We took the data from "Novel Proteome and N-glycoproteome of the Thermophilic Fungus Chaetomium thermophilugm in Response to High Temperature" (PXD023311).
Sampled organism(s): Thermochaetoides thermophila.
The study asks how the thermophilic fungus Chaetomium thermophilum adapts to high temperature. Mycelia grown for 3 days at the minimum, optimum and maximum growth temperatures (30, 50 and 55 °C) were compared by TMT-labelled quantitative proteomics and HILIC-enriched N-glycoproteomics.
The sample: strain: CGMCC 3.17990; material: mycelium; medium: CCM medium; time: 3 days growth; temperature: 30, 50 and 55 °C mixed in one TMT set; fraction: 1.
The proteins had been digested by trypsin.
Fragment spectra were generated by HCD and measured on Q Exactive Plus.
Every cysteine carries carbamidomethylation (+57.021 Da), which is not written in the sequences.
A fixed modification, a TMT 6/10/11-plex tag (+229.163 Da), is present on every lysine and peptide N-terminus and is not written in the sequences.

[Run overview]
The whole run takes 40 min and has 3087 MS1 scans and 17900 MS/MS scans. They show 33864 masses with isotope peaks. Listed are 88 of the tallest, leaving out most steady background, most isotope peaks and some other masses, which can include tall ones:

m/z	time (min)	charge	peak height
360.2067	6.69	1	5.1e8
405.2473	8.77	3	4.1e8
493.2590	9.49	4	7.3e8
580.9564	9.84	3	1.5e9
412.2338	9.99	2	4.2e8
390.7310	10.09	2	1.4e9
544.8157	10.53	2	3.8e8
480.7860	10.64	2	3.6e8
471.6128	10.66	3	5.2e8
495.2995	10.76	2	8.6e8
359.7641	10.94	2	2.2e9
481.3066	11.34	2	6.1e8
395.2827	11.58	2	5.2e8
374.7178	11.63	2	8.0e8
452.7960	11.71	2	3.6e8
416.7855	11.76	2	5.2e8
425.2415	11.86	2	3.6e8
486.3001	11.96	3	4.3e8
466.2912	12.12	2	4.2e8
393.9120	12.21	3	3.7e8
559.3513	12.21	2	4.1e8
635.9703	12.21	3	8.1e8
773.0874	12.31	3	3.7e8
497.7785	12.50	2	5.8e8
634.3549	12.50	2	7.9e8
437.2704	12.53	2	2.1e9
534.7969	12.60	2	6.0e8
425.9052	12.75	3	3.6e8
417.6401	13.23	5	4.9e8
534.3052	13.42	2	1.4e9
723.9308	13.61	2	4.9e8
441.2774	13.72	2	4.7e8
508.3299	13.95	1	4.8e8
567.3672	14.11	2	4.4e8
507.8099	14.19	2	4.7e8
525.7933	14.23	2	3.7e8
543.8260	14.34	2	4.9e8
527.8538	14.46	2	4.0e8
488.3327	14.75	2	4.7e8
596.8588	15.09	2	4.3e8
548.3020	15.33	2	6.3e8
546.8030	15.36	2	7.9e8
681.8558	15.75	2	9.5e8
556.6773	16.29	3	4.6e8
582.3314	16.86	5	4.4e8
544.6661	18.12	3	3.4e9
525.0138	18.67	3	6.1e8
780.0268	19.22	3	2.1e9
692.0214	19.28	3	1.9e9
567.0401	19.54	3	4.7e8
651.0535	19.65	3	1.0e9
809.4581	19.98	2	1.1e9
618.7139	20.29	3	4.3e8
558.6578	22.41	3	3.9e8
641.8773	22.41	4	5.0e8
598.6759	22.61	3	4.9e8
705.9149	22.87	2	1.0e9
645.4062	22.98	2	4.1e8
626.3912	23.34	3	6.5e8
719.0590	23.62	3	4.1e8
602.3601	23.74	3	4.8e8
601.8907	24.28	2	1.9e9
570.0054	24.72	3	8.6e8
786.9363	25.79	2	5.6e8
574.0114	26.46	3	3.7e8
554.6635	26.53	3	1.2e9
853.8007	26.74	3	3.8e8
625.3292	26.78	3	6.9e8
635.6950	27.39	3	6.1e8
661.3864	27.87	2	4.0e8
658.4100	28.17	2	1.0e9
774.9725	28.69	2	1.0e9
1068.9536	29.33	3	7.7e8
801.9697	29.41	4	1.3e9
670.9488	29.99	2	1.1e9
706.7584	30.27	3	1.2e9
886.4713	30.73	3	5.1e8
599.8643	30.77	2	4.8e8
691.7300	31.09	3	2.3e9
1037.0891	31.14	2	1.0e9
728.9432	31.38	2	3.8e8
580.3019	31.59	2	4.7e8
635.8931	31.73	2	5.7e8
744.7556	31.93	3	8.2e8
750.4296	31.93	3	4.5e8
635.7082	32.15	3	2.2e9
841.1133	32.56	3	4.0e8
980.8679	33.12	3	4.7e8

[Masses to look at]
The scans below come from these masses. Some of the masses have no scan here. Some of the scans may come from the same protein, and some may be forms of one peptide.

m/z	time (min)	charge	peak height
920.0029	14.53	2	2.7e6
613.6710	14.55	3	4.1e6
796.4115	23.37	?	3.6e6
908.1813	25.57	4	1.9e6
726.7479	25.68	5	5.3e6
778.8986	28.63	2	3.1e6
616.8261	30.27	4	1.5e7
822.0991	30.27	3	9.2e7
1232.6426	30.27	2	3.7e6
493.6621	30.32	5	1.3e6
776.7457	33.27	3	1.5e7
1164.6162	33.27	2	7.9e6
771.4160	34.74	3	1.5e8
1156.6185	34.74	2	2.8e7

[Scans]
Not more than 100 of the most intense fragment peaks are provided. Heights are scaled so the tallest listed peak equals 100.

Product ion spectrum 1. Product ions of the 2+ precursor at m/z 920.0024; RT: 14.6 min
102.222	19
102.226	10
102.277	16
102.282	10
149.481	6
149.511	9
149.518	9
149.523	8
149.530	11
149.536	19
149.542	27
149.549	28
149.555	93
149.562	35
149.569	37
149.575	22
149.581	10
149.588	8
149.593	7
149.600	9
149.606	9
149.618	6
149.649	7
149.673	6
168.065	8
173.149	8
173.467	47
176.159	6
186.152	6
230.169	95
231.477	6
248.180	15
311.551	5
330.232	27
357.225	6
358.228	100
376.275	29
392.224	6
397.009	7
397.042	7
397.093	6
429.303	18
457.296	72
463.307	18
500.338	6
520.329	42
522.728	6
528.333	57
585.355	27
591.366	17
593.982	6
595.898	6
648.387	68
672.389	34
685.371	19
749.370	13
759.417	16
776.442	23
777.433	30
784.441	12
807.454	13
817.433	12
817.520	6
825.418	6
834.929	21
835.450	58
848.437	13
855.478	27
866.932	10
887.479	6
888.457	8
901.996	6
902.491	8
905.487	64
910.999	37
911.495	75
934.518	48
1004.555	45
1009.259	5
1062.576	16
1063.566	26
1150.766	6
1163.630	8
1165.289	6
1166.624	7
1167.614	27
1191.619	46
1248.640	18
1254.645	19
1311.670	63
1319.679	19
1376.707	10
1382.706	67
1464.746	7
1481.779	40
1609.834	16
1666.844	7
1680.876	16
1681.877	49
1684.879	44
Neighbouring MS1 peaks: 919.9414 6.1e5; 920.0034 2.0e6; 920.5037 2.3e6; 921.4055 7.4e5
Proposed peptide: QVAGSYVQQ(+0.98)GAGSK - leaning / QVAGSYVQ(+0.98)QGAGSK - doubtful
The fragments leave the site open.
Annotation under the best match:
m/z 230.169: tag ion
m/z 330.232: a1
m/z 358.228: b1
m/z 376.275: y1
m/z 429.303: a2
m/z 457.296: b2
m/z 463.307: y2
m/z 500.338: a3
m/z 520.329: y3
m/z 528.333: b3
m/z 585.355: b4
m/z 591.366: y4
m/z 648.387: y5
m/z 672.389: b5
m/z 759.417: y6-H2O
m/z 777.433: y6
m/z 807.454: a6
m/z 817.433: b6-H2O
m/z 835.450: b6
m/z 887.479: y7-H2O
m/z 888.457: y7-NH3
m/z 905.487: y7
m/z 910.999: precursor-H2O^2+
m/z 911.495: precursor-NH3^2+
m/z 934.518: b7
m/z 1004.555: y8
m/z 1062.576: b8
m/z 1163.630: a9
m/z 1167.614: y9
m/z 1191.619: b9
m/z 1248.640: b10
m/z 1254.645: y10
m/z 1311.670: y11
m/z 1319.679: b11
m/z 1376.707: b12
m/z 1382.706: y12
m/z 1464.746: y13-NH3
m/z 1481.779: y13

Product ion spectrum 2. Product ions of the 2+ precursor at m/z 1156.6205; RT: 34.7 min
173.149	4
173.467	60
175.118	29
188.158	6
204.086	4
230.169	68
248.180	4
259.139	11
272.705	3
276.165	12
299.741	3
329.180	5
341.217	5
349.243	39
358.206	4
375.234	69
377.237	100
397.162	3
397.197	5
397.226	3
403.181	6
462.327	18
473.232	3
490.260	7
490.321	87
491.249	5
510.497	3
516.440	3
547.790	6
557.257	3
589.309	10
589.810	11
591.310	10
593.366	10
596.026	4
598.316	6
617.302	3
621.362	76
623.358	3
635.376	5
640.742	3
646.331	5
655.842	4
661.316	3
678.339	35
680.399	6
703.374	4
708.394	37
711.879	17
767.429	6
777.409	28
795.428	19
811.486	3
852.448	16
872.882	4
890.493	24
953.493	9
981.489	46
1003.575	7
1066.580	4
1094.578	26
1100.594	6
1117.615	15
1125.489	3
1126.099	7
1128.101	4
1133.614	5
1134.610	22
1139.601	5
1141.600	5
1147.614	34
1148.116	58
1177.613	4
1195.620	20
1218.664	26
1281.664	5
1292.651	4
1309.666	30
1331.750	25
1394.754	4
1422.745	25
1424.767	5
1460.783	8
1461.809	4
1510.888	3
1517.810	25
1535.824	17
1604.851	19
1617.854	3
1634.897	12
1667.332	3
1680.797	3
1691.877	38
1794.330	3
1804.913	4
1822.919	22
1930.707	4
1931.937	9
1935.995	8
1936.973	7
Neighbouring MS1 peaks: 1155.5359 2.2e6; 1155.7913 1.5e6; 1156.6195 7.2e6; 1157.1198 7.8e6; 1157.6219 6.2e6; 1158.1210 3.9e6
Proposed peptide: FLMSSGELTNILVSTDVTR - confident
Annotation:
m/z 175.118: y1
m/z 230.169: tag ion
m/z 259.139: y2-NH3
m/z 276.165: y2
m/z 329.180: int. LTN
m/z 341.217: int. NIL
m/z 349.243: a1
m/z 358.206: y3-NH3
m/z 375.234: y3
m/z 377.237: b1
m/z 403.181: int. VSTD
m/z 462.327: a2
m/z 473.232: y4-NH3
m/z 490.260: y4
m/z 490.321: b2
m/z 591.310: y5
m/z 593.366: a3
m/z 621.362: b3
m/z 661.316: y6-NH3
m/z 678.339: y6
m/z 680.399: a4
m/z 708.394: b4
m/z 767.429: a5
m/z 777.409: y7
m/z 795.428: b5
m/z 852.448: b6
m/z 890.493: y8
m/z 953.493: a7
m/z 981.489: b7
m/z 1003.575: y9
m/z 1066.580: a8
m/z 1094.578: b8
m/z 1100.594: y10-NH3
m/z 1117.615: y10
m/z 1147.614: precursor-H2O^2+
m/z 1148.116: precursor-H2O^2+ isotope
m/z 1177.613: b9-H2O
m/z 1195.620: b9
m/z 1218.664: y11
m/z 1281.664: a10
m/z 1309.666: b10
m/z 1331.750: y12
m/z 1394.754: a11
m/z 1422.745: b11
m/z 1460.783: y13
m/z 1517.810: y14
m/z 1535.824: b12
m/z 1604.851: y15
m/z 1634.897: b13
m/z 1691.877: y16
m/z 1804.913: y17-H2O
m/z 1822.919: y17
m/z 1935.995: y18

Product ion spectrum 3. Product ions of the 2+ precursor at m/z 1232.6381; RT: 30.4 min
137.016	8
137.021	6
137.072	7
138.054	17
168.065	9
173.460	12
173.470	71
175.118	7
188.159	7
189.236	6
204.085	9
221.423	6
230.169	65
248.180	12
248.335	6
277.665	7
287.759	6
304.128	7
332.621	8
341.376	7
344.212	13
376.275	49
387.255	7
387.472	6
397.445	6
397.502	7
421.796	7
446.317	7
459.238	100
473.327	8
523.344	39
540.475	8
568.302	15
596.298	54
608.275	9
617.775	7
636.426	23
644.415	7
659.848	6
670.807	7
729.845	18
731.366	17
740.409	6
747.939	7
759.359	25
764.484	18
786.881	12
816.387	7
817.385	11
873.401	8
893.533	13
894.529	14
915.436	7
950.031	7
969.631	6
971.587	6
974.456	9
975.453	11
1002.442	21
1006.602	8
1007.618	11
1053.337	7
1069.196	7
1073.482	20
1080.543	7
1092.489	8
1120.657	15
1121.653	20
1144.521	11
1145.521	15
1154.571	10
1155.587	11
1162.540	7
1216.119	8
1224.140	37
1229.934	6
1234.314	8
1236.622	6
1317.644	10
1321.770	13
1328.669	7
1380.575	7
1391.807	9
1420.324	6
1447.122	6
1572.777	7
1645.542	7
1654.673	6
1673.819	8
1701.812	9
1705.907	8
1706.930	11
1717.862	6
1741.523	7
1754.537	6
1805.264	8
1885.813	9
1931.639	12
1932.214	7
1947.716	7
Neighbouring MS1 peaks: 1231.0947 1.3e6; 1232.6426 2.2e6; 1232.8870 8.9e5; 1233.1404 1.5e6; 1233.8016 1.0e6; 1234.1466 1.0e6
Proposed peptide: NDHYGGEAASLNLEQLFK - fairly confident
Annotation:
m/z 230.169: tag ion
m/z 344.212: b1
m/z 376.275: y1
m/z 459.238: b2
m/z 523.344: y2
m/z 568.302: a3
m/z 596.298: b3
m/z 636.426: y3
m/z 729.845: b12^2+
m/z 731.366: a4
m/z 759.359: b4
m/z 764.484: y4
m/z 816.387: b5
m/z 873.401: b6
m/z 893.533: y5
m/z 894.529: y5 isotope
m/z 974.456: a7
m/z 1002.442: b7
m/z 1006.602: y6
m/z 1073.482: b8
m/z 1120.657: y7
m/z 1121.653: y7 isotope
m/z 1144.521: b9
m/z 1224.140: precursor-NH3^2+
m/z 1391.807: y10
m/z 1705.907: y14

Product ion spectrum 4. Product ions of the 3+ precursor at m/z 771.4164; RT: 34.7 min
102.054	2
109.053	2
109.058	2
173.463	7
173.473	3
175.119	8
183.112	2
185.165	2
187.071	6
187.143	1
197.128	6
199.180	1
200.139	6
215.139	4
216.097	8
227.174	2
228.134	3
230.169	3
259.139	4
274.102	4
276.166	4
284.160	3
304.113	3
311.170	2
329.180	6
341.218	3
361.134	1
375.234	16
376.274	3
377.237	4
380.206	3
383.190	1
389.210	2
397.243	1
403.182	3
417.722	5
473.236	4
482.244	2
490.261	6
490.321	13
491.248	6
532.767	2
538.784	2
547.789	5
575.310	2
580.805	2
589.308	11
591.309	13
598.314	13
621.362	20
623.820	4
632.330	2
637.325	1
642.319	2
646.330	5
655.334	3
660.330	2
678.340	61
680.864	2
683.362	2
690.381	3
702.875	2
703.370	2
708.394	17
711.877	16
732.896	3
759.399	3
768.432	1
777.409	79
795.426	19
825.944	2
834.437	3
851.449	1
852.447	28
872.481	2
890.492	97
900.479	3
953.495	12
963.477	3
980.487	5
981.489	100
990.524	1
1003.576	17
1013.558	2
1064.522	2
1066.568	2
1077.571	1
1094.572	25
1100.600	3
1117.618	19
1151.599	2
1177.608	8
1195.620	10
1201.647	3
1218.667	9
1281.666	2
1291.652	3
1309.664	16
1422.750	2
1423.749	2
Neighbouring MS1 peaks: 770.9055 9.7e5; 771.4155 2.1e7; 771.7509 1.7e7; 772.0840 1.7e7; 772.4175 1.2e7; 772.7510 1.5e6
The same neutral mass as scan 2, in a different charge state and at about the same time. Recurring here: that scan's y4, y5, y6, y7, y8, y9, y10 and y11.
Proposed peptide: FLMSSGELTNILVSTDVTR - confident
Annotation:
m/z 102.054: imm(E)
m/z 175.119: y1
m/z 187.071: int. GE
m/z 187.143: int. LT-CO
m/z 197.128: int. LT-H2O
m/z 199.180: int. IL-CO
m/z 200.139: int. NI-CO
m/z 215.139: int. LT
m/z 216.097: int. TN
m/z 227.174: int. IL
m/z 228.134: int. NI
m/z 230.169: tag ion
m/z 259.139: y2-NH3
m/z 274.102: int. SGE
m/z 276.166: y2
m/z 304.113: int. STD
m/z 311.170: int. LTN-H2O
m/z 329.180: int. LTN
m/z 341.218: int. NIL
m/z 361.134: int. SSGE
m/z 375.234: y3
m/z 377.237: b1
m/z 380.206: y7-H2O^2+
m/z 389.210: y7^2+
m/z 403.182: int. VSTD
m/z 473.236: y4-NH3
m/z 490.261: y4
m/z 490.321: b2
m/z 591.309: y5
m/z 621.362: b3
m/z 660.330: y6-H2O
m/z 678.340: y6
m/z 690.381: b4-H2O
m/z 708.394: b4
m/z 777.409: y7
m/z 795.426: b5
m/z 834.437: b6-H2O
m/z 852.447: b6
m/z 872.481: y8-H2O
m/z 890.492: y8
m/z 953.495: a7
m/z 963.477: b7-H2O
m/z 981.489: b7
m/z 1003.576: y9
m/z 1094.572: b8
m/z 1100.600: y10-NH3
m/z 1117.618: y10
m/z 1177.608: b9-H2O
m/z 1195.620: b9
m/z 1201.647: y11-NH3
m/z 1218.667: y11
m/z 1281.666: a10
m/z 1291.652: b10-H2O
m/z 1309.664: b10
m/z 1422.750: b11
m/z 1423.749: b11 isotope

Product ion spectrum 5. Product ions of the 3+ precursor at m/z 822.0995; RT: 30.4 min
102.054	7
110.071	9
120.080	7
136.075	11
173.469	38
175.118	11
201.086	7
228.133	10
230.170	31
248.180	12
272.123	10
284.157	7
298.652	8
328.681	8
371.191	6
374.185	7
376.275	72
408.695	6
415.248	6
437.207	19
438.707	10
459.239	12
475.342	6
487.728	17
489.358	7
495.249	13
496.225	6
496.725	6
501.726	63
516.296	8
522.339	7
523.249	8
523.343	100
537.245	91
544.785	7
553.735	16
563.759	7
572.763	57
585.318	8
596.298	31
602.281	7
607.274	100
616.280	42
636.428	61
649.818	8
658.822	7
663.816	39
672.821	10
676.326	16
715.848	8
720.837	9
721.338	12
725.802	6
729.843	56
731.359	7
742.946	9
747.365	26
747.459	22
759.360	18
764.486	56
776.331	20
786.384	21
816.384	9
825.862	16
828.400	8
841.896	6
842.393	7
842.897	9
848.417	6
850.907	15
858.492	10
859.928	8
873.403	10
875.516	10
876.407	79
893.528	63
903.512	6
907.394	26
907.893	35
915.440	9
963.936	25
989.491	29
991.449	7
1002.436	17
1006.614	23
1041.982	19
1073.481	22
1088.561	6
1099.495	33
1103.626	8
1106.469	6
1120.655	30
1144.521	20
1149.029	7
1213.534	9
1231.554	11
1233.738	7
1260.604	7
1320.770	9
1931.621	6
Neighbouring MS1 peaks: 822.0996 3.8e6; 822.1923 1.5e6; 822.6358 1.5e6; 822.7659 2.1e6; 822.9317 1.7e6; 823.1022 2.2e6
The same neutral mass as scan 3, at another charge and at about the same time. Recurring here: that scan's b12^2+, y1, y2, y3, y4, y5, y6 and y7.
Proposed peptide: NDHYGGEAASLNLEQLFK - confident
Annotation:
m/z 102.054: imm(E)
m/z 110.071: imm(H)
m/z 120.080: imm(F)
m/z 136.075: imm(Y)
m/z 201.086: int. EA
m/z 228.133: int. LN
m/z 230.170: tag ion
m/z 272.123: int. EAA
m/z 298.652: b3^2+
m/z 371.191: int. LEQ
m/z 376.275: y1
m/z 408.695: b5^2+
m/z 437.207: b6^2+
m/z 459.239: b2
m/z 501.726: b7^2+
m/z 523.343: y2
m/z 537.245: b8^2+
m/z 563.759: b9-H2O^2+
m/z 572.763: b9^2+
m/z 596.298: b3
m/z 607.274: b10-H2O^2+
m/z 616.280: b10^2+
m/z 636.428: y3
m/z 663.816: b11-H2O^2+
m/z 672.821: b11^2+
m/z 720.837: b12-H2O^2+
m/z 721.338: b12-H2O^2+ isotope
m/z 729.843: b12^2+
m/z 747.459: y4-NH3
m/z 759.360: b4
m/z 764.486: y4
m/z 786.384: b13^2+
m/z 816.384: b5
m/z 841.896: b14-H2O^2+
m/z 842.393: b14-NH3^2+
m/z 842.897: b14-NH3^2+ isotope
m/z 850.907: b14^2+
m/z 873.403: b6
m/z 875.516: y5-H2O
m/z 893.528: y5
m/z 1006.614: y6
m/z 1073.481: b8
m/z 1103.626: y7-NH3
m/z 1120.655: y7
m/z 1144.521: b9
m/z 1213.534: b10-H2O
m/z 1231.554: b10
m/z 1233.738: y8
m/z 1320.770: y9

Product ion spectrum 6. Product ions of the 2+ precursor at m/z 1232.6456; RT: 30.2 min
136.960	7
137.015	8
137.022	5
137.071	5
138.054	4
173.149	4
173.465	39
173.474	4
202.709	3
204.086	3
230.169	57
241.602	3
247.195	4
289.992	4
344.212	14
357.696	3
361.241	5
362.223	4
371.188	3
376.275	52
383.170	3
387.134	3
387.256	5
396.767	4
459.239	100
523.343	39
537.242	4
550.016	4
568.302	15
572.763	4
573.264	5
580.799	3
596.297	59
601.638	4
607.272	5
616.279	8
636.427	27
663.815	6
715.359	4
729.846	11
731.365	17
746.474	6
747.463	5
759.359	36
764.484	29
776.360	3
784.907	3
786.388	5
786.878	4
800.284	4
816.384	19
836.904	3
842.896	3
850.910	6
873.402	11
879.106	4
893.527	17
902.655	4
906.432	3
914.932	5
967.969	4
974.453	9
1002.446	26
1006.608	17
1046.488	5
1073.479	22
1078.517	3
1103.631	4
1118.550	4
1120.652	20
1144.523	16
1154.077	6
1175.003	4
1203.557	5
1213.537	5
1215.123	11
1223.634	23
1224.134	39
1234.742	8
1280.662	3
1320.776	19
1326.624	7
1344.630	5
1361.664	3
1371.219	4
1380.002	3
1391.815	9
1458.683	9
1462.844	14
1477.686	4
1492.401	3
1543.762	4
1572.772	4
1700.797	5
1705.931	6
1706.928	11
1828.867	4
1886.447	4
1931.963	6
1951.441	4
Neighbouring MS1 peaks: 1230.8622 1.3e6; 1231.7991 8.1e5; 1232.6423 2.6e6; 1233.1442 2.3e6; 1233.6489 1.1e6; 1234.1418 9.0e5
The same neutral mass as scan 5, in a different charge state and at about the same time. Recurring here: scan 5's y1, y2, y3, y4, y5, y6, y7 and y9.
Proposed peptide: NDHYGGEAASLNLEQLFK - confident
Annotation:
m/z 230.169: tag ion
m/z 344.212: b1
m/z 376.275: y1
m/z 459.239: b2
m/z 523.343: y2
m/z 568.302: a3
m/z 572.763: b9^2+
m/z 573.264: b9^2+ isotope
m/z 596.297: b3
m/z 607.272: b10-H2O^2+
m/z 616.279: b10^2+
m/z 636.427: y3
m/z 663.815: b11-H2O^2+
m/z 729.846: b12^2+
m/z 731.365: a4
m/z 746.474: y4-H2O
m/z 747.463: y4-NH3
m/z 759.359: b4
m/z 764.484: y4
m/z 786.388: b13^2+
m/z 816.384: b5
m/z 850.910: b14^2+
m/z 873.402: b6
m/z 893.527: y5
m/z 906.432: b15-NH3^2+
m/z 914.932: b15^2+
m/z 974.453: a7
m/z 1002.446: b7
m/z 1006.608: y6
m/z 1073.479: b8
m/z 1103.631: y7-NH3
m/z 1120.652: y7
m/z 1144.523: b9
m/z 1213.537: b10-H2O
m/z 1223.634: precursor-H2O^2+
m/z 1224.134: precursor-NH3^2+
m/z 1320.776: y9
m/z 1326.624: b11-H2O
m/z 1344.630: b11
m/z 1391.815: y10
m/z 1458.683: b12
m/z 1462.844: y11
m/z 1700.797: b14
m/z 1705.931: y14
m/z 1706.928: y14 isotope
m/z 1828.867: b15

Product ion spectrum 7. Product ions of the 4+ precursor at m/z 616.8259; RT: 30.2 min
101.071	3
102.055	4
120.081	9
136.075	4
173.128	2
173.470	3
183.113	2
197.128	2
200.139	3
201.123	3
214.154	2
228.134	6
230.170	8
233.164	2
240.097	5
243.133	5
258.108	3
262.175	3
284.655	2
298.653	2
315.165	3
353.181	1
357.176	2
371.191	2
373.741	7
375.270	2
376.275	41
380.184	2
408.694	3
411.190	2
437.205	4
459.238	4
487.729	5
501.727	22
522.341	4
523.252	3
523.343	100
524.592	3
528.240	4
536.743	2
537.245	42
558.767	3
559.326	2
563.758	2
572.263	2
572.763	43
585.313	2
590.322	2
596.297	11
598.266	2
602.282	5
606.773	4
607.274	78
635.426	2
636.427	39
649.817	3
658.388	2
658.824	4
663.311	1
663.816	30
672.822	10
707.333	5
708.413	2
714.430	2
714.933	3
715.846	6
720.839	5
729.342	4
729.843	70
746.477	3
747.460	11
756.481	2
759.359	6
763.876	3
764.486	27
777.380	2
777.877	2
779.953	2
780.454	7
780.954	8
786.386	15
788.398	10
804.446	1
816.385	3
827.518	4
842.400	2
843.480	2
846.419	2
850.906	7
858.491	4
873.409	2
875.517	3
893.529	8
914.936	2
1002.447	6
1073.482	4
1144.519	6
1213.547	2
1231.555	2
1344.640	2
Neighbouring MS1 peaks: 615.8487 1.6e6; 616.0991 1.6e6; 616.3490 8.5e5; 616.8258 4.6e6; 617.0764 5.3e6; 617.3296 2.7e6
Same neutral mass as scan 6, in a different charge state and at about the same time. Recurring here: that scan's b13^2+, b14^2+, b15^2+, y1, y2, y3, y4 and y5.
Proposed peptide: NDHYGGEAASLNLEQLFK - confident
Annotation:
m/z 101.071: imm(Q)
m/z 102.055: imm(E)
m/z 120.081: imm(F)
m/z 136.075: imm(Y)
m/z 173.128: int. SL-CO
m/z 183.113: int. SL-H2O
m/z 200.139: int. LN-CO
m/z 201.123: int. SL
m/z 228.134: int. LN
m/z 230.170: tag ion
m/z 240.097: int. EQ-H2O
m/z 243.133: int. LE
m/z 258.108: int. EQ
m/z 262.175: y2^2+
m/z 298.653: b3^2+
m/z 315.165: int. SLN
m/z 353.181: int. LEQ-H2O
m/z 357.176: int. NLE
m/z 371.191: int. LEQ
m/z 376.275: y1
m/z 380.184: b4^2+
m/z 408.694: b5^2+
m/z 437.205: b6^2+
m/z 459.238: b2
m/z 501.727: b7^2+
m/z 523.343: y2
m/z 528.240: b8-H2O^2+
m/z 537.245: b8^2+
m/z 563.758: b9-H2O^2+
m/z 572.763: b9^2+
m/z 596.297: b3
m/z 607.274: b10-H2O^2+
m/z 636.427: y3
m/z 663.816: b11-H2O^2+
m/z 672.822: b11^2+
m/z 720.839: b12-H2O^2+
m/z 729.843: b12^2+
m/z 746.477: y4-H2O
m/z 747.460: y4-NH3
m/z 759.359: b4
m/z 764.486: y4
m/z 777.380: b13-H2O^2+
m/z 777.877: b13-NH3^2+
m/z 786.386: b13^2+
m/z 816.385: b5
m/z 842.400: b14-NH3^2+
m/z 850.906: b14^2+
m/z 873.409: b6
m/z 875.517: y5-H2O
m/z 893.529: y5
m/z 914.936: b15^2+
m/z 1002.447: b7
m/z 1073.482: b8
m/z 1144.519: b9
m/z 1213.547: b10-H2O
m/z 1231.555: b10
m/z 1344.640: b11

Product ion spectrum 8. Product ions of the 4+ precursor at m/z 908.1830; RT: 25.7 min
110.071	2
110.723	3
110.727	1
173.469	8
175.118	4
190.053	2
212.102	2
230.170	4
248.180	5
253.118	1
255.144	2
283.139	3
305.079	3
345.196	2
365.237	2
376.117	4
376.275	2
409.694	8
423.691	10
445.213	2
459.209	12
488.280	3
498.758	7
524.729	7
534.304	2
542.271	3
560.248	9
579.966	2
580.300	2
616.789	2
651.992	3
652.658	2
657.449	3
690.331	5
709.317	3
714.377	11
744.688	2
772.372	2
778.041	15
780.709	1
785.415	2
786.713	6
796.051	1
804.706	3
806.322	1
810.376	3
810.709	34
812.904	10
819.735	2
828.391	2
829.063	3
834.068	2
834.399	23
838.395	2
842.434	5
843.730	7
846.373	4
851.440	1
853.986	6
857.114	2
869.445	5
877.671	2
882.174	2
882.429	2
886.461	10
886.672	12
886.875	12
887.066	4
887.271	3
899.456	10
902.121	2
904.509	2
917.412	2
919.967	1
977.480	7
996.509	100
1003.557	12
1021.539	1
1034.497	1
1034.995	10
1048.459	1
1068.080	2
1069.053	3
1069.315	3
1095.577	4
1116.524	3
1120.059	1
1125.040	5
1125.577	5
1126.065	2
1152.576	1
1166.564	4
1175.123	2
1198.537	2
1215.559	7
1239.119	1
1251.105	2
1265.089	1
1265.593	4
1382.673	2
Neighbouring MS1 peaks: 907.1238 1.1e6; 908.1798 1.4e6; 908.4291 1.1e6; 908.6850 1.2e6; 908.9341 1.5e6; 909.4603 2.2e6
Proposed peptide: DFCGHAMALYLTDDYM(+15.99)DVPGGAPEAIERLR selected as M+1 - leaning / DFCGHAMALYLTDDYMDVP(+15.99)GGAPEAIERLR selected as M+1 - doubtful
The fragments leave the site open.
Annotation under the best match:
m/z 110.071: imm(H)
m/z 175.118: y1
m/z 230.170: tag ion
m/z 345.196: b1
m/z 423.691: b5^2+
m/z 459.209: b6^2+
m/z 524.729: b7^2+
m/z 560.248: b8^2+
m/z 616.789: b9^2+
m/z 709.317: b4
m/z 846.373: b5
m/z 917.412: b6
m/z 1048.459: b7

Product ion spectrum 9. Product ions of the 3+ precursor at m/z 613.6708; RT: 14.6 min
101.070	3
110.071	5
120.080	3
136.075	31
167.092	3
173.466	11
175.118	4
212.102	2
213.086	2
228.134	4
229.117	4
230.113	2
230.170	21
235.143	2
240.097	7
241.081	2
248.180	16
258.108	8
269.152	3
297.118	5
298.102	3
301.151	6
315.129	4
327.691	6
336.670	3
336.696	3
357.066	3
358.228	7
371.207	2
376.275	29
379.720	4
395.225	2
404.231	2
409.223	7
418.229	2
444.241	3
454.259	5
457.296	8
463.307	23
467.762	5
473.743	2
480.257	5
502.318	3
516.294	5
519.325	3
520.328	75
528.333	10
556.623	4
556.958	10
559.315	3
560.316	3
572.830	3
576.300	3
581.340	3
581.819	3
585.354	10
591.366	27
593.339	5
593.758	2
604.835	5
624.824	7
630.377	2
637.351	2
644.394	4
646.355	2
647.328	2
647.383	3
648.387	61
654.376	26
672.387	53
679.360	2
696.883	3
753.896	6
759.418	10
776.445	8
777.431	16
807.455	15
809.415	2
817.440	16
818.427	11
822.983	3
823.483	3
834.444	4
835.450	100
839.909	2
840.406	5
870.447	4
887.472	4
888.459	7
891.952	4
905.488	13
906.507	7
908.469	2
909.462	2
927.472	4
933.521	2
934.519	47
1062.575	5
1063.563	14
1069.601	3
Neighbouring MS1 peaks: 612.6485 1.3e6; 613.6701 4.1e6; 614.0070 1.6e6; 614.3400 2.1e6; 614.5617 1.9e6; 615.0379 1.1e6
Proposed peptide: QVAGSYVQQ(+0.98)GAGSK - leaning / QVAGSYVQ(+0.98)QGAGSK - doubtful
The fragments leave the site open.
Annotation under the best match:
m/z 101.070: imm(Q)
m/z 136.075: imm(Y)
m/z 228.134: int. VQ
m/z 230.113: int. QQ(+0.98)-CO
m/z 230.170: tag ion
m/z 258.108: int. QQ(+0.98)
m/z 315.129: int. QQ(+0.98)G
m/z 358.228: b1
m/z 376.275: y1
m/z 444.241: y7-H2O^2+
m/z 457.296: b2
m/z 463.307: y2
m/z 502.318: y3-H2O
m/z 520.328: y3
m/z 528.333: b3
m/z 585.354: b4
m/z 591.366: y4
m/z 630.377: y5-H2O
m/z 644.394: a5
m/z 647.328: y11-H2O^2+
m/z 648.387: y5
m/z 654.376: b5-H2O
m/z 672.387: b5
m/z 759.418: y6-H2O
m/z 777.431: y6
m/z 807.455: a6
m/z 817.440: b6-H2O
m/z 818.427: b6-NH3
m/z 835.450: b6
m/z 887.472: y7-H2O
m/z 888.459: y7-NH3
m/z 905.488: y7
m/z 934.519: b7
m/z 1062.575: b8

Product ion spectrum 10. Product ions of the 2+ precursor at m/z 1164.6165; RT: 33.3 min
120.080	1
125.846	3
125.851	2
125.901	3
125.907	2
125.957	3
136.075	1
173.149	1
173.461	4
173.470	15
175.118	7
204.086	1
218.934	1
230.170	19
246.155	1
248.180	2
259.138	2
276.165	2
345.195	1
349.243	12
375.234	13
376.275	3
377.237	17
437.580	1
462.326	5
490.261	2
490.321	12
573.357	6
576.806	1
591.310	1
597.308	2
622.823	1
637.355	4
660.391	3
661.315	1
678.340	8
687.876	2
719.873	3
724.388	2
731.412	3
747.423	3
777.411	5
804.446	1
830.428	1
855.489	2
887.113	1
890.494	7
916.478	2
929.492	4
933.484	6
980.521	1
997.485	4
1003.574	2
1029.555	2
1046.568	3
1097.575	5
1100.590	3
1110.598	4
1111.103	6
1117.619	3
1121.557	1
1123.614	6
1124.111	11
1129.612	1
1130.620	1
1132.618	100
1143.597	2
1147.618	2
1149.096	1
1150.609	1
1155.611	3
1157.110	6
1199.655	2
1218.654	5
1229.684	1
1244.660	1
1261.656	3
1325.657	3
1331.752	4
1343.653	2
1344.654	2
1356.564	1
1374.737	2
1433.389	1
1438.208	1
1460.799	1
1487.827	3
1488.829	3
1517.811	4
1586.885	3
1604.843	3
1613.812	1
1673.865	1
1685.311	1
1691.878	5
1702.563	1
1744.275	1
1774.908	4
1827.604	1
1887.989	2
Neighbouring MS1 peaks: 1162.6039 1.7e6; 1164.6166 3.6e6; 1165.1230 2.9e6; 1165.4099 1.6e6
Compared with scan 4, this peptide measures about 15.99 Da heavier. The peaks in common include scan 4's y4, y5, y6, y7, y8, y9, y10 and y11. Moved by the same mass: that scan's b3 to 637.355, b4 to 724.388, b7 to 997.485, b10 to 1325.657.
Proposed peptide: FLM(+15.99)SSGELTNILVSTDVTR - confident
Annotation:
m/z 120.080: imm(F)
m/z 175.118: y1
m/z 230.170: tag ion
m/z 259.138: y2-NH3
m/z 276.165: y2
m/z 349.243: a1
m/z 375.234: y3
m/z 377.237: b1
m/z 462.326: a2
m/z 490.261: y4
m/z 490.321: b2
m/z 573.357: b3-CH4SO
m/z 591.310: y5
m/z 637.355: b3
m/z 660.391: b4-CH4SO
m/z 661.315: y6-NH3
m/z 678.340: y6
m/z 724.388: b4
m/z 747.423: b5-CH4SO
m/z 777.411: y7
m/z 804.446: b6-CH4SO
m/z 890.494: y8
m/z 933.484: b7-CH4SO
m/z 997.485: b7
m/z 1003.574: y9
m/z 1046.568: b8-CH4SO
m/z 1100.590: y10-NH3
m/z 1117.619: y10
m/z 1132.618: precursor-CH4SO^2+
m/z 1147.618: b9-CH4SO
m/z 1155.611: precursor-H2O^2+
m/z 1218.654: y11
m/z 1261.656: b10-CH4SO
m/z 1325.657: b10
m/z 1331.752: y12
m/z 1374.737: b11-CH4SO
m/z 1460.799: y13
m/z 1487.827: b12-CH4SO
m/z 1488.829: b12-CH4SO isotope
m/z 1517.811: y14
m/z 1586.885: b13-CH4SO
m/z 1604.843: y15
m/z 1673.865: y16-H2O
m/z 1691.878: y16
m/z 1774.908: y17-CH4SO
m/z 1887.989: y18-CH4SO
Likely also present: DGTGGIWIAVANTLPEEK (2+), giving y1 376.275, y4 731.412, b8 1029.555, y8 1130.620, b10 1199.655, y9 1229.684

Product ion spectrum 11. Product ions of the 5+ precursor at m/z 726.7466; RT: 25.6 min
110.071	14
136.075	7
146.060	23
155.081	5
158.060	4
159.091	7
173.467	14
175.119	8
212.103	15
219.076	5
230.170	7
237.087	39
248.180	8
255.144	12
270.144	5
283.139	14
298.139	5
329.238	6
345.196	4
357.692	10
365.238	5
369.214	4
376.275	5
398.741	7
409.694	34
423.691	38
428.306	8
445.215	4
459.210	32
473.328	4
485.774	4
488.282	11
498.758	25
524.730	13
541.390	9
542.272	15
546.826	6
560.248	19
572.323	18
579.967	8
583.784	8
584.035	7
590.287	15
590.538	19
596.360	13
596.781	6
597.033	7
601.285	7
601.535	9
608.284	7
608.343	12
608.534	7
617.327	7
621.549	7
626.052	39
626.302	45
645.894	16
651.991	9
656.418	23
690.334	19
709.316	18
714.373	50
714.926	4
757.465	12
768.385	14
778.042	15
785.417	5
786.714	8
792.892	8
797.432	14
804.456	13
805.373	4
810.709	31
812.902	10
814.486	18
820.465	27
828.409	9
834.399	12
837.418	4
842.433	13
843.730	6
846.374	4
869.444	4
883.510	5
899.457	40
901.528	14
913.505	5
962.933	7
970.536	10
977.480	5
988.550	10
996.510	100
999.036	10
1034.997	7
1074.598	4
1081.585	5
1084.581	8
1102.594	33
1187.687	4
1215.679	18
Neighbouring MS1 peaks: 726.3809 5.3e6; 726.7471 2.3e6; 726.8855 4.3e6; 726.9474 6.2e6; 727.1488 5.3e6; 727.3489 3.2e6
Proposed peptide: DFCGHAMALYLTDDYM(+15.99)DVPGGAPEAIERLR selected as M+1 - leaning / DFCGHAMALYLTDDYMDVP(+15.99)GGAPEAIERLR selected as M+1 - doubtful
The fragments leave the site open.
Annotation under the best match:
m/z 110.071: imm(H)
m/z 136.075: imm(Y)
m/z 175.119: y1
m/z 230.170: tag ion
m/z 345.196: b1
m/z 423.691: b5^2+
m/z 459.210: b6^2+
m/z 524.730: b7^2+
m/z 560.248: b8^2+
m/z 709.316: b4
m/z 757.465: y6
m/z 837.418: y22^3+
m/z 846.374: b5

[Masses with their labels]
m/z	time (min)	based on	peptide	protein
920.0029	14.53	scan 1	QVAGSYVQQ(+0.98)GAGSK (site uncertain)	Rab GDP dissociation inhibitor (G0S8F2)
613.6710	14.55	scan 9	QVAGSYVQQ(+0.98)GAGSK (site uncertain)	Rab GDP dissociation inhibitor (G0S8F2)
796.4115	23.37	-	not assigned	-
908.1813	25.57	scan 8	DFCGHAMALYLTDDYM(+15.99)DVPGGAPEAIERLR selected as M+1 (uncertain)	Rab GDP dissociation inhibitor (G0S8F2), if the peptide is right
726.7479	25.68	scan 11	DFCGHAMALYLTDDYM(+15.99)DVPGGAPEAIERLR selected as M+1 (uncertain)	Rab GDP dissociation inhibitor (G0S8F2), if the peptide is right
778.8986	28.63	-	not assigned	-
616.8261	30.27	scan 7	NDHYGGEAASLNLEQLFK	Rab GDP dissociation inhibitor (G0S8F2)
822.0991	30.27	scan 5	NDHYGGEAASLNLEQLFK	Rab GDP dissociation inhibitor (G0S8F2)
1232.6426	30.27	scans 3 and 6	NDHYGGEAASLNLEQLFK	Rab GDP dissociation inhibitor (G0S8F2)
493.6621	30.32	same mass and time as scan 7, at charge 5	NDHYGGEAASLNLEQLFK	Rab GDP dissociation inhibitor (G0S8F2)
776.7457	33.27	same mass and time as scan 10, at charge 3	FLM(+15.99)SSGELTNILVSTDVTR	Rab GDP dissociation inhibitor (G0S8F2)
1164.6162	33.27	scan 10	FLM(+15.99)SSGELTNILVSTDVTR	Rab GDP dissociation inhibitor (G0S8F2)
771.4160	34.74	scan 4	FLMSSGELTNILVSTDVTR	Rab GDP dissociation inhibitor (G0S8F2)
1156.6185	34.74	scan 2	FLMSSGELTNILVSTDVTR	Rab GDP dissociation inhibitor (G0S8F2)

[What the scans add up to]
- Scans 1, 2, 3, 4, 5, 6, 7, 9 and 10: 3 peptides of Rab GDP dissociation inhibitor (CTHT_0029670, G0S8F2, Chaetomium thermophilum). These scans cover residues 40-57, 86-104 and 110-123 of its 465 residues. Scans 8 and 11 may belong here too.